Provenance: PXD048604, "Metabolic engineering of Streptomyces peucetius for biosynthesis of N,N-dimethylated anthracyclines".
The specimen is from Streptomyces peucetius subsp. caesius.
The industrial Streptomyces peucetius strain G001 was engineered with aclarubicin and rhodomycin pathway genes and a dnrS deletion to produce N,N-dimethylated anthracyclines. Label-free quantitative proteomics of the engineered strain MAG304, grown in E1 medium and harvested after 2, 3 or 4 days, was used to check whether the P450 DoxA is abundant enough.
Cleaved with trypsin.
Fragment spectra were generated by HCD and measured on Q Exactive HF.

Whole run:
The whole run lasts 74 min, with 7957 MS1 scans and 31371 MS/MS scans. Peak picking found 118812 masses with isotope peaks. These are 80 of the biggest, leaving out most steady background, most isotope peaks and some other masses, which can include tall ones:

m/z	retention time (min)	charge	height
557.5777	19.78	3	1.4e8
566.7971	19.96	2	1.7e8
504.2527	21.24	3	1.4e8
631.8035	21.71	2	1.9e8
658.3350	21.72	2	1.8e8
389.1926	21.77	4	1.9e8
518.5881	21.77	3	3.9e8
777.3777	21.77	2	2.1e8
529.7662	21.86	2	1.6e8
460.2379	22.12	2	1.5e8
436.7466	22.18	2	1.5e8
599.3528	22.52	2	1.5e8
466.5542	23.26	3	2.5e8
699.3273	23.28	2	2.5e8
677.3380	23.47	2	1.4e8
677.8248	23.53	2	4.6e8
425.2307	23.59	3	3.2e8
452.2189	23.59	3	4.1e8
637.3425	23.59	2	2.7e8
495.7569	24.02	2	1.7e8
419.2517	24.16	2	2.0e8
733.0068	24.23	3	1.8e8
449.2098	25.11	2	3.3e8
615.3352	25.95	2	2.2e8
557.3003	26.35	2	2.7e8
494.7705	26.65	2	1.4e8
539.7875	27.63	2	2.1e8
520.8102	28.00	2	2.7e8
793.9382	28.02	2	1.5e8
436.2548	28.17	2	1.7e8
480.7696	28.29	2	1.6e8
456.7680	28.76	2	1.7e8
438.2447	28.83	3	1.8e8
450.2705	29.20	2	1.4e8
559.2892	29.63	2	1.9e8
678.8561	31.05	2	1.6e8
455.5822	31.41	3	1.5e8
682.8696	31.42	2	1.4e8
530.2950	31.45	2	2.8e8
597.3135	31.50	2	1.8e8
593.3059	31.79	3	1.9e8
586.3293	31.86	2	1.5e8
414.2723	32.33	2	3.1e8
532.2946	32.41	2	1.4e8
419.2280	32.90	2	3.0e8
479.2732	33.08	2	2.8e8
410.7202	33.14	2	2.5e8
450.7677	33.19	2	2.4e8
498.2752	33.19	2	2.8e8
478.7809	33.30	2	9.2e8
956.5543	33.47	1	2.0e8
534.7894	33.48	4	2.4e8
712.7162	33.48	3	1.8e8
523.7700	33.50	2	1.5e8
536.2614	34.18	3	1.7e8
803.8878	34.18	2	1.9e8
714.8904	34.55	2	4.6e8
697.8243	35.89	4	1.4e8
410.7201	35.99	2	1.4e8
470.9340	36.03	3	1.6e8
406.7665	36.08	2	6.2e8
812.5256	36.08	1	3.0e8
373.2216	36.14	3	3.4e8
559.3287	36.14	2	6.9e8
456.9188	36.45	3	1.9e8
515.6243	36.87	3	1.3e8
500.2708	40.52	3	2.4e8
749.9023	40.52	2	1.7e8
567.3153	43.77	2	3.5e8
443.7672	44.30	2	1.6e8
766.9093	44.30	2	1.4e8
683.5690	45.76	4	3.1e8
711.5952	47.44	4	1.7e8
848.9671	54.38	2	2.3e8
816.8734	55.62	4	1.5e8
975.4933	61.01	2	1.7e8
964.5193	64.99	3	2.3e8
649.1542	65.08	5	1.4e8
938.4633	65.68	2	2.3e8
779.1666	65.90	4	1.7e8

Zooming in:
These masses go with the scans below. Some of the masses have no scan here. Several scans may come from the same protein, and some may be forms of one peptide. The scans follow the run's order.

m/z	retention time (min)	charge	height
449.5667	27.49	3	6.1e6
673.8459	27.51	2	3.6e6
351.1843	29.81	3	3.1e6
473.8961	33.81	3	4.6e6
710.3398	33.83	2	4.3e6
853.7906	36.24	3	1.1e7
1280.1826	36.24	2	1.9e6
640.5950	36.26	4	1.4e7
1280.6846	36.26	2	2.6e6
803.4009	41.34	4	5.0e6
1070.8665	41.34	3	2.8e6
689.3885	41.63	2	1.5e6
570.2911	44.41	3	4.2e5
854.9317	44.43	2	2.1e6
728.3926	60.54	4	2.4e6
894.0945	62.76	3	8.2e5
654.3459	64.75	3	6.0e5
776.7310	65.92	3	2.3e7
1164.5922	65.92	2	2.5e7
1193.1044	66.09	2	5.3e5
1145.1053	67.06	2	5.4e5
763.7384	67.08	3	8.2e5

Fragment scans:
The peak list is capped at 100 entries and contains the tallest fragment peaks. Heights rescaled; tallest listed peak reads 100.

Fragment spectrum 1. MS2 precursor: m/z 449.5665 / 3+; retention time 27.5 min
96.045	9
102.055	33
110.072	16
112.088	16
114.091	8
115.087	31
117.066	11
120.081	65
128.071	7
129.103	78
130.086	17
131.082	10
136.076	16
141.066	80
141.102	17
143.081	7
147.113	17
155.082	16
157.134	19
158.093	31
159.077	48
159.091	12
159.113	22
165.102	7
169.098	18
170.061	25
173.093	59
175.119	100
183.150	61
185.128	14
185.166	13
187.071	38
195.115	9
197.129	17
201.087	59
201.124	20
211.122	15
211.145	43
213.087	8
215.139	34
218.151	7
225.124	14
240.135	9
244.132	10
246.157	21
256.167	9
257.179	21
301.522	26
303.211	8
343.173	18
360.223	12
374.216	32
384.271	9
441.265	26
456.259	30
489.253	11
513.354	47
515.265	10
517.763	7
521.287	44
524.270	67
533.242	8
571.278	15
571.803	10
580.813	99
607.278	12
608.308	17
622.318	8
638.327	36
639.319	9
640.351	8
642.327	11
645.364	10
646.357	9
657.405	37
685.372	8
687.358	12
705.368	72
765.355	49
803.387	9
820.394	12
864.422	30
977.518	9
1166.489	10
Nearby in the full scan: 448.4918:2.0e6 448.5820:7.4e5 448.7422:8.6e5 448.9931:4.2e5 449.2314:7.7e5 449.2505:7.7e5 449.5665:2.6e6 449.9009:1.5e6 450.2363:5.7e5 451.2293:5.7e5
Assignments:
175.12,y1
246.16,y2
374.22,y3
521.29,y4
705.37,y6
820.39,y7
524.27,y9(2+)
580.81,y10(2+)
638.33,y11(2+)
187.07,b2
642.33,b6
158.09,y1-17
687.36,y6-18
515.27,y9-18(2+)
571.80,y10-18(2+)
159.08,a2
343.17,int ARD
456.26,int DLAR
112.09,Imm-R-17
120.08,Imm-F
Best candidate: ADLARDPSFQAR
Certainty: 99%

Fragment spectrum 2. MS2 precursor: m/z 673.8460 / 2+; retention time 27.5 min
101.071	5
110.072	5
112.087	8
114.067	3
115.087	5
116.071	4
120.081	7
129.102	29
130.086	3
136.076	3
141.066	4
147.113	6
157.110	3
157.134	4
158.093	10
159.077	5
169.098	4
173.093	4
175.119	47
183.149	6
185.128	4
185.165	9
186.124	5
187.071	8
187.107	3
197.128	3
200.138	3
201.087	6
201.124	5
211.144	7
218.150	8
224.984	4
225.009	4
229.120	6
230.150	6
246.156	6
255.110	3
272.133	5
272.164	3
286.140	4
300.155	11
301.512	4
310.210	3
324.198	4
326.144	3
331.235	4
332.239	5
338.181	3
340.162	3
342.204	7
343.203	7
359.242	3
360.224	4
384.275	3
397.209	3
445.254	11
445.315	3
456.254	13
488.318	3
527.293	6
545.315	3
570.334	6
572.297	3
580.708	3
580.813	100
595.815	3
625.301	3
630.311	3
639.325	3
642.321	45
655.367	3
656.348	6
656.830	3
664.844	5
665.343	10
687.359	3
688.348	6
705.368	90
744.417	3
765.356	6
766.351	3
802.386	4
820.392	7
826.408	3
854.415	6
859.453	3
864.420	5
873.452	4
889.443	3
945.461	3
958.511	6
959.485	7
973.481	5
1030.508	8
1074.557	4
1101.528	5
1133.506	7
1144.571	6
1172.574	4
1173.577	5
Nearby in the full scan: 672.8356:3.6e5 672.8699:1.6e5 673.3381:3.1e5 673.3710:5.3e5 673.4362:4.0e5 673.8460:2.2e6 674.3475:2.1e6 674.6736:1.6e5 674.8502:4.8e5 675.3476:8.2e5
Same neutral mass as scan 1, at another charge and at about the same time. Shared peaks include that scan's b2, b6, y1, y2, y6, y7 and y10(2+).
Assignments:
175.12,y1
246.16,y2
705.37,y6
820.39,y7
580.81,y10(2+)
187.07,b2
300.16,b3
527.29,b5
642.32,b6
826.41,b8
973.48,b9
1101.53,b10
1172.57,b11
157.11,y1-18
158.09,y1-17
687.36,y6-18
688.35,y6-17
802.39,y7-18
1030.51,y9-17
572.30,y10-17(2+)
625.30,b6-17
159.08,a2
272.16,a3
1144.57,a11
664.84,parent-18(2+)
157.13,int LA-28
185.13,int LA
201.12,int DL-28
229.12,int DL
272.13,int RD
456.25,int DLAR
101.07,Imm-Q
112.09,Imm-R-17
120.08,Imm-F
1173.58,b11 isotope
Best candidate: ADLARDPSFQAR
Certainty: 99%

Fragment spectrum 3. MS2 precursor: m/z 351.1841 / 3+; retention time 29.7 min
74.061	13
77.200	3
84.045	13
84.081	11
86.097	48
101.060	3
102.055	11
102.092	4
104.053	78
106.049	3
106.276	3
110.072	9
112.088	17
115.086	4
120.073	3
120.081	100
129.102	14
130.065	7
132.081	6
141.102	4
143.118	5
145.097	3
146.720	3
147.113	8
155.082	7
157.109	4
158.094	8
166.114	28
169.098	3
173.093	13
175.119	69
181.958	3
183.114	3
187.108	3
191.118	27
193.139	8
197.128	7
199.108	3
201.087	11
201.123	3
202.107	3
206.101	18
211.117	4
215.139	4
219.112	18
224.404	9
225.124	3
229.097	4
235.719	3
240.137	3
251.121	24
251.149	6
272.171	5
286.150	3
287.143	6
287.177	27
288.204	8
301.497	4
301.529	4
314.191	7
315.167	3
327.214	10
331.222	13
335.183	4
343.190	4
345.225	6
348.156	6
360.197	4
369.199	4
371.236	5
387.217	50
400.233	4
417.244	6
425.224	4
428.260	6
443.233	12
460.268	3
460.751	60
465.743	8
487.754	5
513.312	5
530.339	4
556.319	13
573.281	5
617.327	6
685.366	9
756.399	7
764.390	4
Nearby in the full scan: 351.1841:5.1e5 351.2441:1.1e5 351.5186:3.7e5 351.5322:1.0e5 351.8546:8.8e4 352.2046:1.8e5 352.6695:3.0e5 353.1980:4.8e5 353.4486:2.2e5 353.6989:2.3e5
Assignments:
175.12,y1
331.22,y2
166.11,y2(2+)
460.27,y3
287.18,y4(2+)
387.22,y6(2+)
460.75,y7(2+)
157.11,y1-18
158.09,y1-17
314.19,y2-17
443.23,y3-17
556.32,y4-17
685.37,y5-17
756.40,y6-17
251.12,a2
173.09,int AE-28
191.12,int FA-28
201.09,int AE
219.11,int FA
286.15,int ER
348.16,int FAE
84.05,Imm-E-18
86.10,Imm-L/I
102.06,Imm-E
104.05,Imm-M
112.09,Imm-R-17
120.08,Imm-F
Best candidate: MFAEIERR
Certainty: 99%

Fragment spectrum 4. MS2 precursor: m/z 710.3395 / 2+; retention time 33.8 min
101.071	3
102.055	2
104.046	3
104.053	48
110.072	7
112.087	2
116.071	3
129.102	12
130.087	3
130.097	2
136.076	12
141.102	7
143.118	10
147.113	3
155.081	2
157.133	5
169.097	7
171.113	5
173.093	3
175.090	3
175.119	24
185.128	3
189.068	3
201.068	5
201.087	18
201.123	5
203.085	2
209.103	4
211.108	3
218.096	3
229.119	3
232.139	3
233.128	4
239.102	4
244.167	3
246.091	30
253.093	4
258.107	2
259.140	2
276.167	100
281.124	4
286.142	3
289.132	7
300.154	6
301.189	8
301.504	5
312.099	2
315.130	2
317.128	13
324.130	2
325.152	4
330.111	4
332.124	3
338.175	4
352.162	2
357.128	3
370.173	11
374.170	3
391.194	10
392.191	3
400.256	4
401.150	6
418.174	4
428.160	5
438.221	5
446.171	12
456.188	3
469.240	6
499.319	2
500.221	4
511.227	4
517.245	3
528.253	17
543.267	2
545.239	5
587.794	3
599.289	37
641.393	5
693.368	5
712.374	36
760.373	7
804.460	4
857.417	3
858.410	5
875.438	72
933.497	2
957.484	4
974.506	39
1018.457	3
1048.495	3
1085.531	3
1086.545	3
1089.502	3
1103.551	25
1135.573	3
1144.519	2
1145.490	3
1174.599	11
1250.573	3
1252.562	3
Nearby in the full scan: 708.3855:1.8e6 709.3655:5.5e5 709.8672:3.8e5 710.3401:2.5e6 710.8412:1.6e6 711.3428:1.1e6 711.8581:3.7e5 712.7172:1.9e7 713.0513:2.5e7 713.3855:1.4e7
Assignments:
175.12,y1
276.17,y2
391.19,y3
528.25,y4
599.29,y5
712.37,y6
875.44,y7
438.22,y7(2+)
974.51,y8
1103.55,y9
587.79,y10(2+)
246.09,b3
317.13,b4
446.17,b5
545.24,b6
1144.52,b11
259.14,y2-17
374.17,y3-17
511.23,y4-17
858.41,y7-17
957.48,y8-17
1085.53,y9-18
543.27,y9-18(2+)
428.16,b5-18
218.10,a3
289.13,a4
418.17,a5
517.25,a6
157.13,int LA-28
173.09,int AE-28
175.09,int MA-28
185.13,int LA
189.07,int GM
201.09,int AE
201.12,int EV-28
203.09,int MA
209.10,int AH
211.11,int EV-18
229.12,int EV
253.09,int HD
300.15,int AEV
324.13,int AHD
102.06,Imm-E
104.05,Imm-M
110.07,Imm-H
112.09,Imm-R-17
136.08,Imm-Y
Best candidate: GGMAEVYLAHDTR
Certainty: 99%

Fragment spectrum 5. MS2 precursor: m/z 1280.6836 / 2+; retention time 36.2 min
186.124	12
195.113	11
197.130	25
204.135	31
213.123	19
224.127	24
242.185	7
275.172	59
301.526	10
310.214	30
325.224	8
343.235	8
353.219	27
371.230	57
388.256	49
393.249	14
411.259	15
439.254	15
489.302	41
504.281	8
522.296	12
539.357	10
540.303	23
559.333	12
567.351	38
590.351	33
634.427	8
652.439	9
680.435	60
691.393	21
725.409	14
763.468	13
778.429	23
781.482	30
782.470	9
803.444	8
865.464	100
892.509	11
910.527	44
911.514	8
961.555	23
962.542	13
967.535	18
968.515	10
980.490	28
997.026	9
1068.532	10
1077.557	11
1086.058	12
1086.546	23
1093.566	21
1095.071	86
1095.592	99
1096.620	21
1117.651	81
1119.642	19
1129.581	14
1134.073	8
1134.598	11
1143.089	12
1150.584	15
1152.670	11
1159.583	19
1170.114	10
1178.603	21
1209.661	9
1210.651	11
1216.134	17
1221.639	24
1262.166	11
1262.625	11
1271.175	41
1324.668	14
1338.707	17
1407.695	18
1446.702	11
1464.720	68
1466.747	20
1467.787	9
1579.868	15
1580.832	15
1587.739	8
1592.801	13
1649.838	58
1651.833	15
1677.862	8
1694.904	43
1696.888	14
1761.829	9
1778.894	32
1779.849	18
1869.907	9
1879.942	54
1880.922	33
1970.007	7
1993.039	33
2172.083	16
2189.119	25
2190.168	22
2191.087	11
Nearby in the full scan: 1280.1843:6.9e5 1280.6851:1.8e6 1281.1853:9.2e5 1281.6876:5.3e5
Assignments:
204.14,y2
275.17,y3
388.26,y4
489.30,y5
590.35,y6
691.39,y7
778.43,y8
865.46,y9
980.49,y10
1093.57,y11
1221.64,y12
1407.70,y14
1464.72,y15
1592.80,y16
1649.84,y17
1778.89,y18
1879.94,y19
1993.04,y20
997.03,y20(2+)
2189.12,y22
1095.07,y22(2+)
1159.58,y23(2+)
1216.13,y24(2+)
242.19,b2
371.23,b3
567.35,b5
680.44,b6
781.48,b7
910.53,b8
967.54,b9
1152.67,b11
1209.66,b12
1338.71,b13
1579.87,b15
1694.90,b16
1970.01,b19
2172.08,b21
1086.55,b21(2+)
1143.09,b22(2+)
1178.60,b23(2+)
186.12,y2-18
1446.70,y15-18
1761.83,y18-17
1086.06,y22-18(2+)
1150.58,y23-18(2+)
353.22,b3-18
763.47,b7-18
892.51,b8-18
1677.86,b16-17
1077.56,b21-18(2+)
1134.07,b22-18(2+)
1134.60,b22-17(2+)
1170.11,b23-17(2+)
343.24,a3
539.36,a5
652.44,a6
1271.18,parent-18(2+)
197.13,int PV
310.21,int PVL
411.26,int PVLT
439.25,int IEPV
540.30,int PVLTE
Best candidate: KIEPVLTEGKGGEQLDSSTTTLAGK at M+1
Certainty: 99%

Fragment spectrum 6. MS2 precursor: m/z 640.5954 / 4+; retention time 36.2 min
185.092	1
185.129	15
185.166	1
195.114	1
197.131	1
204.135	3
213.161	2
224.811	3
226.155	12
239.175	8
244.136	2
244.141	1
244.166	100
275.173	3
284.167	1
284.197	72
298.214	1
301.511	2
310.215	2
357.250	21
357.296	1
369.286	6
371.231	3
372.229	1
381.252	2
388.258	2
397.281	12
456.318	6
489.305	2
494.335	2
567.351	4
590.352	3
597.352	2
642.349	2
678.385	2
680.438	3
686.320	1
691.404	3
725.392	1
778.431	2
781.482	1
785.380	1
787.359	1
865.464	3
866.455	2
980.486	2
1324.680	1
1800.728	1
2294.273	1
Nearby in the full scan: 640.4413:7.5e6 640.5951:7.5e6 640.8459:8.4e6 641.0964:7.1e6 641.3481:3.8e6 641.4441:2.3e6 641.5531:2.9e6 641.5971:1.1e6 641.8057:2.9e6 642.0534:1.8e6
Assignments:
204.14,y2
275.17,y3
388.26,y4
489.31,y5
590.35,y6
691.40,y7
778.43,y8
865.46,y9
980.49,y10
371.23,b3
567.35,b5
680.44,b6
781.48,b7
725.39,b14-17(2+)
Best candidate: KIEPVLTEGKGGEQLDSSTTTLAGK
Certainty: 90%

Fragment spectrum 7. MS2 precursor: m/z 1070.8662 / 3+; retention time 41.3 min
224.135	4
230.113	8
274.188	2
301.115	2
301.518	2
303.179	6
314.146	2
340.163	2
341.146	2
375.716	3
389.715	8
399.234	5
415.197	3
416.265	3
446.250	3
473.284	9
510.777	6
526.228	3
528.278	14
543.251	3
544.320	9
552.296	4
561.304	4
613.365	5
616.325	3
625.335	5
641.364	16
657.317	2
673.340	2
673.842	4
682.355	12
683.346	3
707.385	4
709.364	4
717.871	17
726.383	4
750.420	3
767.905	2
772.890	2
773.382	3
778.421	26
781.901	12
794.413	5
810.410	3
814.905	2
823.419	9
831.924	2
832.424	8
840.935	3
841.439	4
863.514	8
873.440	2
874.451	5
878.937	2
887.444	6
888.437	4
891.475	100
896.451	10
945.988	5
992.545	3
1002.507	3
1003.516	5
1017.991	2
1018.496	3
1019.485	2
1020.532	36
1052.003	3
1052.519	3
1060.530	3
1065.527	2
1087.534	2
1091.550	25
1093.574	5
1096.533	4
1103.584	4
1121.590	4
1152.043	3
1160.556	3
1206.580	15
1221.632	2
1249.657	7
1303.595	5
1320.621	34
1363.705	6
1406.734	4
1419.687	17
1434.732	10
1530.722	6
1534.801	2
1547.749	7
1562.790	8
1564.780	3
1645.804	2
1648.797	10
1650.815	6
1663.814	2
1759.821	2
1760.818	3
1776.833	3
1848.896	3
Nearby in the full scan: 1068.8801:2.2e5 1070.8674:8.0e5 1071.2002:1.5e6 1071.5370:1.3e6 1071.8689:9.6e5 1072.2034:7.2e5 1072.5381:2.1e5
Assignments:
303.18,y3
416.27,y4
473.28,y5
544.32,y6
707.39,y7
794.41,y8
891.48,y9
1091.55,y11
1206.58,y12
1320.62,y13
1419.69,y14
1547.75,y15
1648.80,y16
1776.83,y17
399.23,b3
528.28,b4
641.36,b5
778.42,b6
389.72,b6(2+)
446.25,b7(2+)
510.78,b8(2+)
1121.59,b9
561.30,b9(2+)
1249.66,b10
625.34,b10(2+)
1363.71,b11
682.36,b11(2+)
1434.73,b12
717.87,b12(2+)
1562.79,b13
781.90,b13(2+)
832.42,b14(2+)
896.45,b15(2+)
945.99,b16(2+)
1060.53,b18(2+)
1160.56,b20(2+)
874.45,y9-17
1002.51,y10-18
1303.60,y13-17
1530.72,y15-17
1759.82,y17-17
1003.52,b8-17
1103.58,b9-18
552.30,b9-18(2+)
616.33,b10-18(2+)
673.34,b11-18(2+)
673.84,b11-17(2+)
709.36,b12-17(2+)
772.89,b13-18(2+)
773.38,b13-17(2+)
823.42,b14-18(2+)
887.44,b15-18(2+)
1052.00,b18-17(2+)
1087.53,b19-17(2+)
1152.04,b20-17(2+)
613.37,a5
1406.73,a12
1534.80,a13
230.11,int TQ
301.12,int NDA
314.15,int QNA
415.20,int TQNA
1760.82,y17-17 isotope
Best candidate: RIEELHLETQNAQTQVNDAEPSYAGLGAR
Certainty: 99%

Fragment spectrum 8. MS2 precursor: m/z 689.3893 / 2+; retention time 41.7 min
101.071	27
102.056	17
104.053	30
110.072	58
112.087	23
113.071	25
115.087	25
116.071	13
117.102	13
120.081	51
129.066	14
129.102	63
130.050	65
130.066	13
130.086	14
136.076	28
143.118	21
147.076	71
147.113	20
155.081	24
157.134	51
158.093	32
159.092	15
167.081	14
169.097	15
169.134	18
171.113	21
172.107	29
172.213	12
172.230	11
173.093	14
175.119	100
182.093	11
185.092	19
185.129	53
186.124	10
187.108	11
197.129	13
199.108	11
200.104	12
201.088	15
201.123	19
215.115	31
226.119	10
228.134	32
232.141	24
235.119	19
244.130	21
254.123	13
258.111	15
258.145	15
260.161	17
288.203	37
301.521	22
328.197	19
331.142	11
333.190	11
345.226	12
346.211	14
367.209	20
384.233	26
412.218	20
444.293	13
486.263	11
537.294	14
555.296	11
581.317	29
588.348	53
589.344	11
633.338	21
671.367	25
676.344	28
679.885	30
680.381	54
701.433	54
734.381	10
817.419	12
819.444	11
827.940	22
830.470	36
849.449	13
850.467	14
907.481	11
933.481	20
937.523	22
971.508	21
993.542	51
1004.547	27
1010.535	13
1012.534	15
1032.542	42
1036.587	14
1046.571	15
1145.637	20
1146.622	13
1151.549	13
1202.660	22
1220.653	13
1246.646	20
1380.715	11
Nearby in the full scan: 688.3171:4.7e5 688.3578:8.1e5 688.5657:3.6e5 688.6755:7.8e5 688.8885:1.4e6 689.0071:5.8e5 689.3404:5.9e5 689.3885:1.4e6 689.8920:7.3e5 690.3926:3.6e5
Assignments:
175.12,y1
232.14,y2
345.23,y3
444.29,y4
588.35,y6
701.43,y7
830.47,y8
993.54,y9
171.11,b2
228.13,b3
384.23,b4
676.34,b6
933.48,b9
1032.54,b10
1145.64,b11
1202.66,b12
158.09,y1-17
215.12,y2-17
328.20,y3-17
1246.65,y12-17
367.21,b4-17
143.12,a2
679.89,parent-18(2+)
680.38,parent-17(2+)
226.12,int GSV-18
244.13,int GSV
258.15,int LGS
102.06,Imm-E
112.09,Imm-R-17
136.08,Imm-Y
Best candidate: LGGRYELGSVLGR at M+1
Certainty: 99%

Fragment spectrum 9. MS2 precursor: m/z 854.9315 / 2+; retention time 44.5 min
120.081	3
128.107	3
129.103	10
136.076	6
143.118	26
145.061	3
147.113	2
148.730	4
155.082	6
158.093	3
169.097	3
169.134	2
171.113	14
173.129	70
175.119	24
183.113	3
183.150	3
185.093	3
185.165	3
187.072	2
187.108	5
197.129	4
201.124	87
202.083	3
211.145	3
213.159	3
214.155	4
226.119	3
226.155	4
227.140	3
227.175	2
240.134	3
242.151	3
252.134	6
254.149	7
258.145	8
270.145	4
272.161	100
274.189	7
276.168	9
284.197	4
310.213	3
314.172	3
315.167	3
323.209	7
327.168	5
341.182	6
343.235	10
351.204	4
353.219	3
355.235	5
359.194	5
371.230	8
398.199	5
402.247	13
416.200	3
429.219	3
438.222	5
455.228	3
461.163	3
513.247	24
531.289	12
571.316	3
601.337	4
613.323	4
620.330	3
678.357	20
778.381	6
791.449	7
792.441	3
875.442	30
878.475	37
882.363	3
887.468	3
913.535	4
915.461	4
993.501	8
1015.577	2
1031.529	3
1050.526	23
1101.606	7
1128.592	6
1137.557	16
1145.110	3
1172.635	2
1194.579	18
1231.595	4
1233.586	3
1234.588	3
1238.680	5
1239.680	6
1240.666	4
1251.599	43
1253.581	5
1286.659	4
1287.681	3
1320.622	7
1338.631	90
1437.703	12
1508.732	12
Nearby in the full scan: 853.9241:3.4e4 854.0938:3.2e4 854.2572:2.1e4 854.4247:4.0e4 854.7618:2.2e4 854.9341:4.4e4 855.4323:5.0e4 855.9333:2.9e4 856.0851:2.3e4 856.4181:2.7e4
Assignments:
175.12,y1
274.19,y2
402.25,y3
531.29,y4
678.36,y5
791.45,y6
878.48,y7
993.50,y8
1050.53,y9
1137.56,y10
1194.58,y11
1251.60,y12
1338.63,y13
1437.70,y14
1508.73,y15
201.12,b2
272.16,b3
371.23,b4
158.09,y1-17
1233.59,y12-18
1320.62,y13-18
183.11,b2-18
254.15,b3-18
353.22,b4-18
173.13,a2
343.24,a4
143.12,int VA-28
145.06,int SG
169.10,int VS-18
171.11,int VA
187.11,int VS
202.08,int SGG
240.13,int AVS-18
258.15,int AVS
315.17,int AVSG
120.08,Imm-F
1234.59,y12-18 isotope
Best candidate: TVAVSGGSGDSLFEQVR
Certainty: 99%

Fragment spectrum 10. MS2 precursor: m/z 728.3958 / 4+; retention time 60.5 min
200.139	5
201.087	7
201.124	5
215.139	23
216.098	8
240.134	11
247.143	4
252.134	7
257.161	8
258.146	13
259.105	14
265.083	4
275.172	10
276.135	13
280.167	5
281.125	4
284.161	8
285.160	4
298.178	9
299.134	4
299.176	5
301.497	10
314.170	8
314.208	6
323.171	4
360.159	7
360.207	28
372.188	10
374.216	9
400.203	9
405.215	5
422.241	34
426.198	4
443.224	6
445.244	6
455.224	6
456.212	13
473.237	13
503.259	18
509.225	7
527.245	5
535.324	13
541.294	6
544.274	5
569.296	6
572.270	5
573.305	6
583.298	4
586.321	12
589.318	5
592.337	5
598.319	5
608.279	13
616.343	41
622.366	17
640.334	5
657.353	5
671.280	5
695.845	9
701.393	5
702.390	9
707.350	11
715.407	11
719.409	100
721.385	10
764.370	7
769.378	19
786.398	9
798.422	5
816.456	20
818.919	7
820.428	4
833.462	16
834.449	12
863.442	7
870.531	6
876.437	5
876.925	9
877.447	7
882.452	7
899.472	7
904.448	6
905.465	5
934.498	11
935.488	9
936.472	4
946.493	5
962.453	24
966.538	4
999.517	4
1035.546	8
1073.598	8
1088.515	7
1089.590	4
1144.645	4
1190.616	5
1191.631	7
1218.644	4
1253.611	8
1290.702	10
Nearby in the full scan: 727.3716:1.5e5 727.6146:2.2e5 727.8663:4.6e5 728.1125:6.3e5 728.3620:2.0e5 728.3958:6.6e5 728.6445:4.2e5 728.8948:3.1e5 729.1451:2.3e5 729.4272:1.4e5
Assignments: no assignments
Best candidate: none found

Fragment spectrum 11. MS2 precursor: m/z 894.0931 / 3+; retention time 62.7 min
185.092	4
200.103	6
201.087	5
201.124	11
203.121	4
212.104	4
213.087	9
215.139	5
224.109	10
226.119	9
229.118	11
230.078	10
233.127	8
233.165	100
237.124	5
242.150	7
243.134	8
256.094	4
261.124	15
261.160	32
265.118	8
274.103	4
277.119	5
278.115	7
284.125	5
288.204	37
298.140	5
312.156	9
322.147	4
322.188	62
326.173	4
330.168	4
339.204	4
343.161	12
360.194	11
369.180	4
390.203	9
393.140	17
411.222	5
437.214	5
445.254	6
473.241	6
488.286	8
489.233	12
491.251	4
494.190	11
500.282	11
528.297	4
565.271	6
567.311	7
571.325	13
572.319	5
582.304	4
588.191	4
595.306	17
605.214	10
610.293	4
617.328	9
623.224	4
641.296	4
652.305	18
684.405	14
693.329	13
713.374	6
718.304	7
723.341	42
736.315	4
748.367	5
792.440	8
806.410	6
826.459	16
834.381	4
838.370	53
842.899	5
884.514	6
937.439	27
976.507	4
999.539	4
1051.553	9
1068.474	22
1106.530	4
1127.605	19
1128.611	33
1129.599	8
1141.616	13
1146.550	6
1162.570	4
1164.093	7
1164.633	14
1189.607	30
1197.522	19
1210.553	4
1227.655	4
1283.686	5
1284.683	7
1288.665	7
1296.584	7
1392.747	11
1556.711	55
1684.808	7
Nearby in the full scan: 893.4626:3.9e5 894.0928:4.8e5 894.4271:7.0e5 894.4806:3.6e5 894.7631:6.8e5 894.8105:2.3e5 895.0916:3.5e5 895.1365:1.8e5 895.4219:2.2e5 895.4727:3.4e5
Assignments:
322.19,y2
437.21,y3
565.27,y4
652.31,y5
723.34,y6
838.37,y7
937.44,y8
1068.47,y9
1197.52,y10
1296.58,y11
1556.71,y13
1684.81,y14
842.90,y14(2+)
1210.55,y20(2+)
261.16,b2
390.20,b3
491.25,b4
473.24,b4-18
233.17,a2
201.12,int DI-28
215.14,int IE-28
229.12,int DI
230.08,int ND
233.13,int PY-28
237.12,int TY-28
243.13,int IE
256.09,int DAS-18
261.12,int PY
265.12,int TY
274.10,int DAS
278.12,int YN
343.16,int NDI
360.19,int PYV
393.14,int YND
488.29,int KPYV
489.23,int PYVE
494.19,int TYND
Best candidate: FIETYNDIKPYVEMVDASQDFR
Certainty: 99%

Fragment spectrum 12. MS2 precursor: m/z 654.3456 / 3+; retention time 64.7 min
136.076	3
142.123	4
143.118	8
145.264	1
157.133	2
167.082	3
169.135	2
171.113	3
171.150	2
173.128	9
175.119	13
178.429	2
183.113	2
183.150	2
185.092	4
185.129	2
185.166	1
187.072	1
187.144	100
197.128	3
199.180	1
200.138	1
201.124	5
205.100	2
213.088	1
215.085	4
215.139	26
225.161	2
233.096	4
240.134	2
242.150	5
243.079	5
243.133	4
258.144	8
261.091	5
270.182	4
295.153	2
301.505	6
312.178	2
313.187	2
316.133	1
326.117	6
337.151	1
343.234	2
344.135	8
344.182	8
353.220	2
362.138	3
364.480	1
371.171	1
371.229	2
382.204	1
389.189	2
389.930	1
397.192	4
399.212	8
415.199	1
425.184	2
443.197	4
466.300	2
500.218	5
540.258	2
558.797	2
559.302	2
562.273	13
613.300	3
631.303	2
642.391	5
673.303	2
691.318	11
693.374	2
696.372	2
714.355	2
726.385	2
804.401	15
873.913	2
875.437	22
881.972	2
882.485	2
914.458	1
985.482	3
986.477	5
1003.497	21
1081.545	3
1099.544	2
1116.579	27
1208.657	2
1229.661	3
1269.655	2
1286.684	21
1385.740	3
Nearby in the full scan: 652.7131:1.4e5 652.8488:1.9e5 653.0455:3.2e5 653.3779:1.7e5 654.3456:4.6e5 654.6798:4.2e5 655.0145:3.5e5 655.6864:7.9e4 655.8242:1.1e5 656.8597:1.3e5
Assignments:
175.12,y1
312.18,y2
399.21,y3
562.27,y4
691.32,y5
804.40,y6
875.44,y7
1003.50,y8
1116.58,y9
558.80,y9(2+)
1229.66,y10
1286.68,y11
1385.74,y12
693.37,y12(2+)
215.14,b2
344.18,b3
295.15,y2-17
673.30,y5-18
985.48,y8-18
986.48,y8-17
1099.54,y9-17
1269.66,y11-17
197.13,b2-18
714.36,b7-18
187.14,a2
143.12,int GI-28
157.13,int AL-28
171.11,int GI
173.13,int TV-28
183.11,int TV-18
185.13,int AL
201.12,int TV
205.10,int MT-28
215.09,int MT-18
233.10,int MT
240.13,int TVG-18
242.15,int LQ
243.08,int EM-18
243.13,int LE
258.14,int TVG
261.09,int EM
270.18,int VGI
313.19,int LQA
362.14,int EMT
371.23,int TVGI
136.08,Imm-Y
559.30,y9(2+) isotope
Best candidate: TLEMTVGILQALEYSHR
Certainty: 99%

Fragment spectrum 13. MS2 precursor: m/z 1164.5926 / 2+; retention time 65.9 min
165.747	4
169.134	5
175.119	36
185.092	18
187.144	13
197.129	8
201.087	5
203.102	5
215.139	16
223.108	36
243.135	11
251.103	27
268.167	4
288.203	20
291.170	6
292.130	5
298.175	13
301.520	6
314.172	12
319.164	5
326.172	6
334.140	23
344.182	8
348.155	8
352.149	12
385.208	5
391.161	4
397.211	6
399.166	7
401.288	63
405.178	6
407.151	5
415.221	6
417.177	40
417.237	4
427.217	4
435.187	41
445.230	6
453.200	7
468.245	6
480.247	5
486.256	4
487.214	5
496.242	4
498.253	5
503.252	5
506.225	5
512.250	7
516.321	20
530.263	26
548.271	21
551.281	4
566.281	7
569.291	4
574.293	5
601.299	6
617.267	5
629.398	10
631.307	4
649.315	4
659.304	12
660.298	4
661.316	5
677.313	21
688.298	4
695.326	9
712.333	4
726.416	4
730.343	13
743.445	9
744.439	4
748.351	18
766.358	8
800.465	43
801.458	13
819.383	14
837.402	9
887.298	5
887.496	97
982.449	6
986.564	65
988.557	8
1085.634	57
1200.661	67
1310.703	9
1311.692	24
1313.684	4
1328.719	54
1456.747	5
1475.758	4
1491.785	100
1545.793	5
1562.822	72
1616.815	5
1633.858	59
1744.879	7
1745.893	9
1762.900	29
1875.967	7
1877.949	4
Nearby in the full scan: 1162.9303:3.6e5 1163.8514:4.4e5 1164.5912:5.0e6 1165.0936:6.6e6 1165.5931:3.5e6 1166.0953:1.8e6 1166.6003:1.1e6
Assignments:
175.12,y1
288.20,y2
401.29,y3
516.32,y4
629.40,y5
743.45,y6
800.47,y7
887.50,y8
986.56,y9
1085.63,y10
1200.66,y11
1328.72,y12
1491.79,y13
1562.82,y14
1633.86,y15
1762.90,y16
251.10,b2
352.15,b3
453.20,b4
566.28,b5
695.33,b6
766.36,b7
837.40,b8
726.42,y6-17
1310.70,y12-18
1311.69,y12-17
1545.79,y14-17
1744.88,y16-18
334.14,b3-18
435.19,b4-18
548.27,b5-18
677.31,b6-18
748.35,b7-18
819.38,b8-18
982.45,b9-18
223.11,a2
185.09,int TT-18
187.14,int TL-28
197.13,int TL-18
201.09,int EA
203.10,int TT
215.14,int TL
243.14,int LE
292.13,int YQ
314.17,int LEA
326.17,int TLE-18
344.18,int TLE
385.21,int LEAA
415.22,int TLEA
445.23,int TTLE
506.23,int YQDV
1745.89,y16-18 isotope
Best candidate: SYTTLEAAYQDVVSGNLDIIR
Certainty: 99%

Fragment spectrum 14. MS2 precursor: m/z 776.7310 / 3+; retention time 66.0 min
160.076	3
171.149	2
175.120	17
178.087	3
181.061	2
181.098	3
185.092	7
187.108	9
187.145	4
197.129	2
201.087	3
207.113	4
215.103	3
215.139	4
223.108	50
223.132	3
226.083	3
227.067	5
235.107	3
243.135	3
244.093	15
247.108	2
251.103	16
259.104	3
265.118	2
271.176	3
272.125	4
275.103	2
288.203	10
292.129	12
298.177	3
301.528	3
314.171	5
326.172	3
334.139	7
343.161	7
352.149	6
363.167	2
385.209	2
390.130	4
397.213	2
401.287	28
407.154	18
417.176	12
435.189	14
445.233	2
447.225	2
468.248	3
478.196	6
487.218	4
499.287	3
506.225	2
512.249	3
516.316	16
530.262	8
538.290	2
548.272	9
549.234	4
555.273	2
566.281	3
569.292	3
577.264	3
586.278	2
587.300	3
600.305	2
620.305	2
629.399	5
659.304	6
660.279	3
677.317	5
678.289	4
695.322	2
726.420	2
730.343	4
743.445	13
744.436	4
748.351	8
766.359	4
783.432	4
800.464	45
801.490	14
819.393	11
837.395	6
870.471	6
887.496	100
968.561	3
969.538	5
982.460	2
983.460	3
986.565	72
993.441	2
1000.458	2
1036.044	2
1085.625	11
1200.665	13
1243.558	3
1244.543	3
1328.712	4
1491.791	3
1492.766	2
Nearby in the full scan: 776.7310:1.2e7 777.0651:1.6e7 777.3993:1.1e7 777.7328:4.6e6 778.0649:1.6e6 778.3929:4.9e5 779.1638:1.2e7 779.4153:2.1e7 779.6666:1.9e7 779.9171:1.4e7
Same neutral mass as scan 13, at another charge and at about the same time. The peaks in common include that scan's y6, y7, y8, y9, y10, y11, y12 and y13.
Assignments:
175.12,y1
288.20,y2
401.29,y3
516.32,y4
629.40,y5
743.45,y6
800.46,y7
887.50,y8
986.57,y9
1085.63,y10
1200.67,y11
1328.71,y12
1491.79,y13
251.10,b2
352.15,b3
566.28,b5
695.32,b6
766.36,b7
837.40,b8
1000.46,b9
1243.56,b11
271.18,y2-17
499.29,y4-17
726.42,y6-17
783.43,y7-17
870.47,y8-17
968.56,y9-18
969.54,y9-17
334.14,b3-18
435.19,b4-18
548.27,b5-18
677.32,b6-18
748.35,b7-18
819.39,b8-18
982.46,b9-18
223.11,a2
538.29,a5
187.11,int VS
187.15,int TL-28
197.13,int TL-18
201.09,int EA
207.11,int AY-28
215.10,int DV
215.14,int TL
235.11,int AY
243.14,int LE
244.09,int QD
247.11,int YT-18
259.10,int SGN
265.12,int YT
272.13,int EAA
292.13,int YQ
314.17,int LEA
343.16,int QDV
363.17,int AYQ
385.21,int LEAA
407.15,int YQD
445.23,int TTLE
478.20,int AYQD
506.23,int YQDV
983.46,b9-18 isotope
Best candidate: SYTTLEAAYQDVVSGNLDIIR
Certainty: 99%

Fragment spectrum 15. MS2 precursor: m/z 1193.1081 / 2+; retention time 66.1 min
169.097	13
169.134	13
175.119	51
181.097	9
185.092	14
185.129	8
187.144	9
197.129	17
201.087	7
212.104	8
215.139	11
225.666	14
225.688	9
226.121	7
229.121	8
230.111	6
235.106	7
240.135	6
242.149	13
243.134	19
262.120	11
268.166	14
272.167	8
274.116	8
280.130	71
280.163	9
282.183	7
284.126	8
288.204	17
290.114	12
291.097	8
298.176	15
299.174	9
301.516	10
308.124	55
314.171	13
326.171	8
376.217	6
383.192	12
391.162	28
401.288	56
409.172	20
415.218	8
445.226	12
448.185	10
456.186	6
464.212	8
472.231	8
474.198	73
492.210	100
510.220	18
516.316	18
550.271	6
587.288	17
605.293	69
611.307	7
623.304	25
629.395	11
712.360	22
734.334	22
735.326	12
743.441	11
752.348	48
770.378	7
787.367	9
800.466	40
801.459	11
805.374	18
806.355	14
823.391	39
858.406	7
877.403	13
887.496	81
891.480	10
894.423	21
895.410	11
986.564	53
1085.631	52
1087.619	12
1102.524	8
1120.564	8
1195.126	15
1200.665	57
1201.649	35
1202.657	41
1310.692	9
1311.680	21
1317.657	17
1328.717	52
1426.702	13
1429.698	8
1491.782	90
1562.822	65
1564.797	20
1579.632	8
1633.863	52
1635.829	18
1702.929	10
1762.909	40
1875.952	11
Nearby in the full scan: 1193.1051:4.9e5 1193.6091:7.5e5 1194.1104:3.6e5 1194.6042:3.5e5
Against scan 14, this peptide measures about 57.03 Da heavier. Shared peaks include scan 14's y6, y7, y8, y9, y10, y11, y12 and y13. Moved by the same mass: that scan's b3 to 409.17, b5 to 623.30, b6 to 752.35, b7 to 823.39, b8 to 894.42.
Assignments:
175.12,y1
288.20,y2
401.29,y3
516.32,y4
629.40,y5
743.44,y6
800.47,y7
887.50,y8
986.56,y9
1085.63,y10
1200.67,y11
1328.72,y12
1491.78,y13
1562.82,y14
1633.86,y15
1762.91,y16
308.12,b2
409.17,b3
510.22,b4
623.30,b5
752.35,b6
823.39,b7
894.42,b8
1311.68,y12-17
290.11,b2-18
391.16,b3-18
492.21,b4-18
605.29,b5-18
734.33,b6-18
805.37,b7-18
280.13,a2
187.14,int TL-28
197.13,int TL-18
201.09,int EA
215.14,int TL
235.11,int AY
243.13,int LE
314.17,int LEA
415.22,int TLEA
Best candidate: [+57.0215]-SYTTLEAAYQDVVSGNLDIIR
Certainty: 70%

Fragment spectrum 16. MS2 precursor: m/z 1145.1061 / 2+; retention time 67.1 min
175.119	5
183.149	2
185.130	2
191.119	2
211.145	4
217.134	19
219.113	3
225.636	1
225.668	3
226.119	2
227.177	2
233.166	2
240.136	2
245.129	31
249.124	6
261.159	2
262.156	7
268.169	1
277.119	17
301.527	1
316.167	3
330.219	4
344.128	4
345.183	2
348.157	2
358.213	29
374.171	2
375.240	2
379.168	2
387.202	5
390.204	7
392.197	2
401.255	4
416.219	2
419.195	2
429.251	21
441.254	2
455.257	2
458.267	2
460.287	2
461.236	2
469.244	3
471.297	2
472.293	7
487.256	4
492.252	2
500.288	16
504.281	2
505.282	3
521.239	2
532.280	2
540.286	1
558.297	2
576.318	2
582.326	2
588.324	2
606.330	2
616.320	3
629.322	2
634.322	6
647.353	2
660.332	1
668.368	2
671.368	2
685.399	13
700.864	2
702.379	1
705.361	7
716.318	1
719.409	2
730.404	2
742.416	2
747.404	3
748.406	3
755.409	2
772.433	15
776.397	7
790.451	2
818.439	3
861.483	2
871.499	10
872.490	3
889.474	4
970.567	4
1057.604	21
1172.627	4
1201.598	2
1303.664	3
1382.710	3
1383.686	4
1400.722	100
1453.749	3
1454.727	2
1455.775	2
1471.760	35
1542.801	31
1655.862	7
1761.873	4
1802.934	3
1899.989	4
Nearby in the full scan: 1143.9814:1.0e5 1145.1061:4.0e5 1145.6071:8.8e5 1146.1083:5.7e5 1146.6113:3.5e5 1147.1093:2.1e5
Assignments:
175.12,y1
460.29,y4
685.40,y6
772.43,y7
871.50,y8
970.57,y9
1057.60,y10
1172.63,y11
1303.66,y12
1400.72,y13
700.86,y13(2+)
1471.76,y14
1542.80,y15
1655.86,y16
1802.93,y17
1899.99,y18
277.12,b2
390.20,b3
487.26,b4
634.32,b5
747.40,b6
818.44,b7
889.47,b8
668.37,y6-17
755.41,y7-17
1382.71,y13-18
1383.69,y13-17
1453.75,y14-18
1454.73,y14-17
469.24,b4-18
616.32,b5-18
249.12,a2
606.33,a5
719.41,a6
790.45,a7
861.48,a8
183.15,int LP-28
185.13,int LA
211.15,int LP
217.13,int PF-28
226.12,int PQ
233.17,int FL-28
240.14,int AAP
245.13,int PF
261.16,int FL
344.13,int PMD
358.21,int LPF
429.25,int PFLA
471.30,int LPFL
500.29,int PFLAA
Best candidate: FELPFLAAPMDSVVSPQTAIR
Certainty: 99%

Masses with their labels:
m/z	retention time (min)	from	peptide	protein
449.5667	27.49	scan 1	ADLARDPSFQAR	pknB
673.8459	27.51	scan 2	ADLARDPSFQAR	pknB
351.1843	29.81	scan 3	MFAEIERR	-
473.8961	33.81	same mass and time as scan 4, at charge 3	GGMAEVYLAHDTR	pknB
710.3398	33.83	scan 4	GGMAEVYLAHDTR	pknB
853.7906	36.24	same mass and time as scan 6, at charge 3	KIEPVLTEGKGGEQLDSSTTTLAGK	-
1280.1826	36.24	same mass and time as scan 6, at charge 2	KIEPVLTEGKGGEQLDSSTTTLAGK	-
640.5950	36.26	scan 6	KIEPVLTEGKGGEQLDSSTTTLAGK	-
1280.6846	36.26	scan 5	KIEPVLTEGKGGEQLDSSTTTLAGK at M+1	-
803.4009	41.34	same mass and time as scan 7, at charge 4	RIEELHLETQNAQTQVNDAEPSYAGLGAR	-
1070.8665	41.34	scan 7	RIEELHLETQNAQTQVNDAEPSYAGLGAR	-
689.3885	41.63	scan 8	LGGRYELGSVLGR at M+1	pknB
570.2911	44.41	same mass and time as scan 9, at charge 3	TVAVSGGSGDSLFEQVR	-
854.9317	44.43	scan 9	TVAVSGGSGDSLFEQVR	-
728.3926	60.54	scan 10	no label	-
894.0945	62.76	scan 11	FIETYNDIKPYVEMVDASQDFR	-
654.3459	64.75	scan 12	TLEMTVGILQALEYSHR	pknB
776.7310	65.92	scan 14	SYTTLEAAYQDVVSGNLDIIR	-
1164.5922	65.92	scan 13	SYTTLEAAYQDVVSGNLDIIR	-
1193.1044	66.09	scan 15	[+57.0215]-SYTTLEAAYQDVVSGNLDIIR (uncertain)	-
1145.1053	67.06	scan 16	FELPFLAAPMDSVVSPQTAIR	-
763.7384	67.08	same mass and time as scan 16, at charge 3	FELPFLAAPMDSVVSPQTAIR	-

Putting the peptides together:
- Scans 1, 2, 4, 8 and 12: 4 peptides of non-specific serine/threonine protein kinase (pknB, A0ABY6I8Q2). These scans cover residues 7-32, 44-55 and 115-131 of its 665 residues.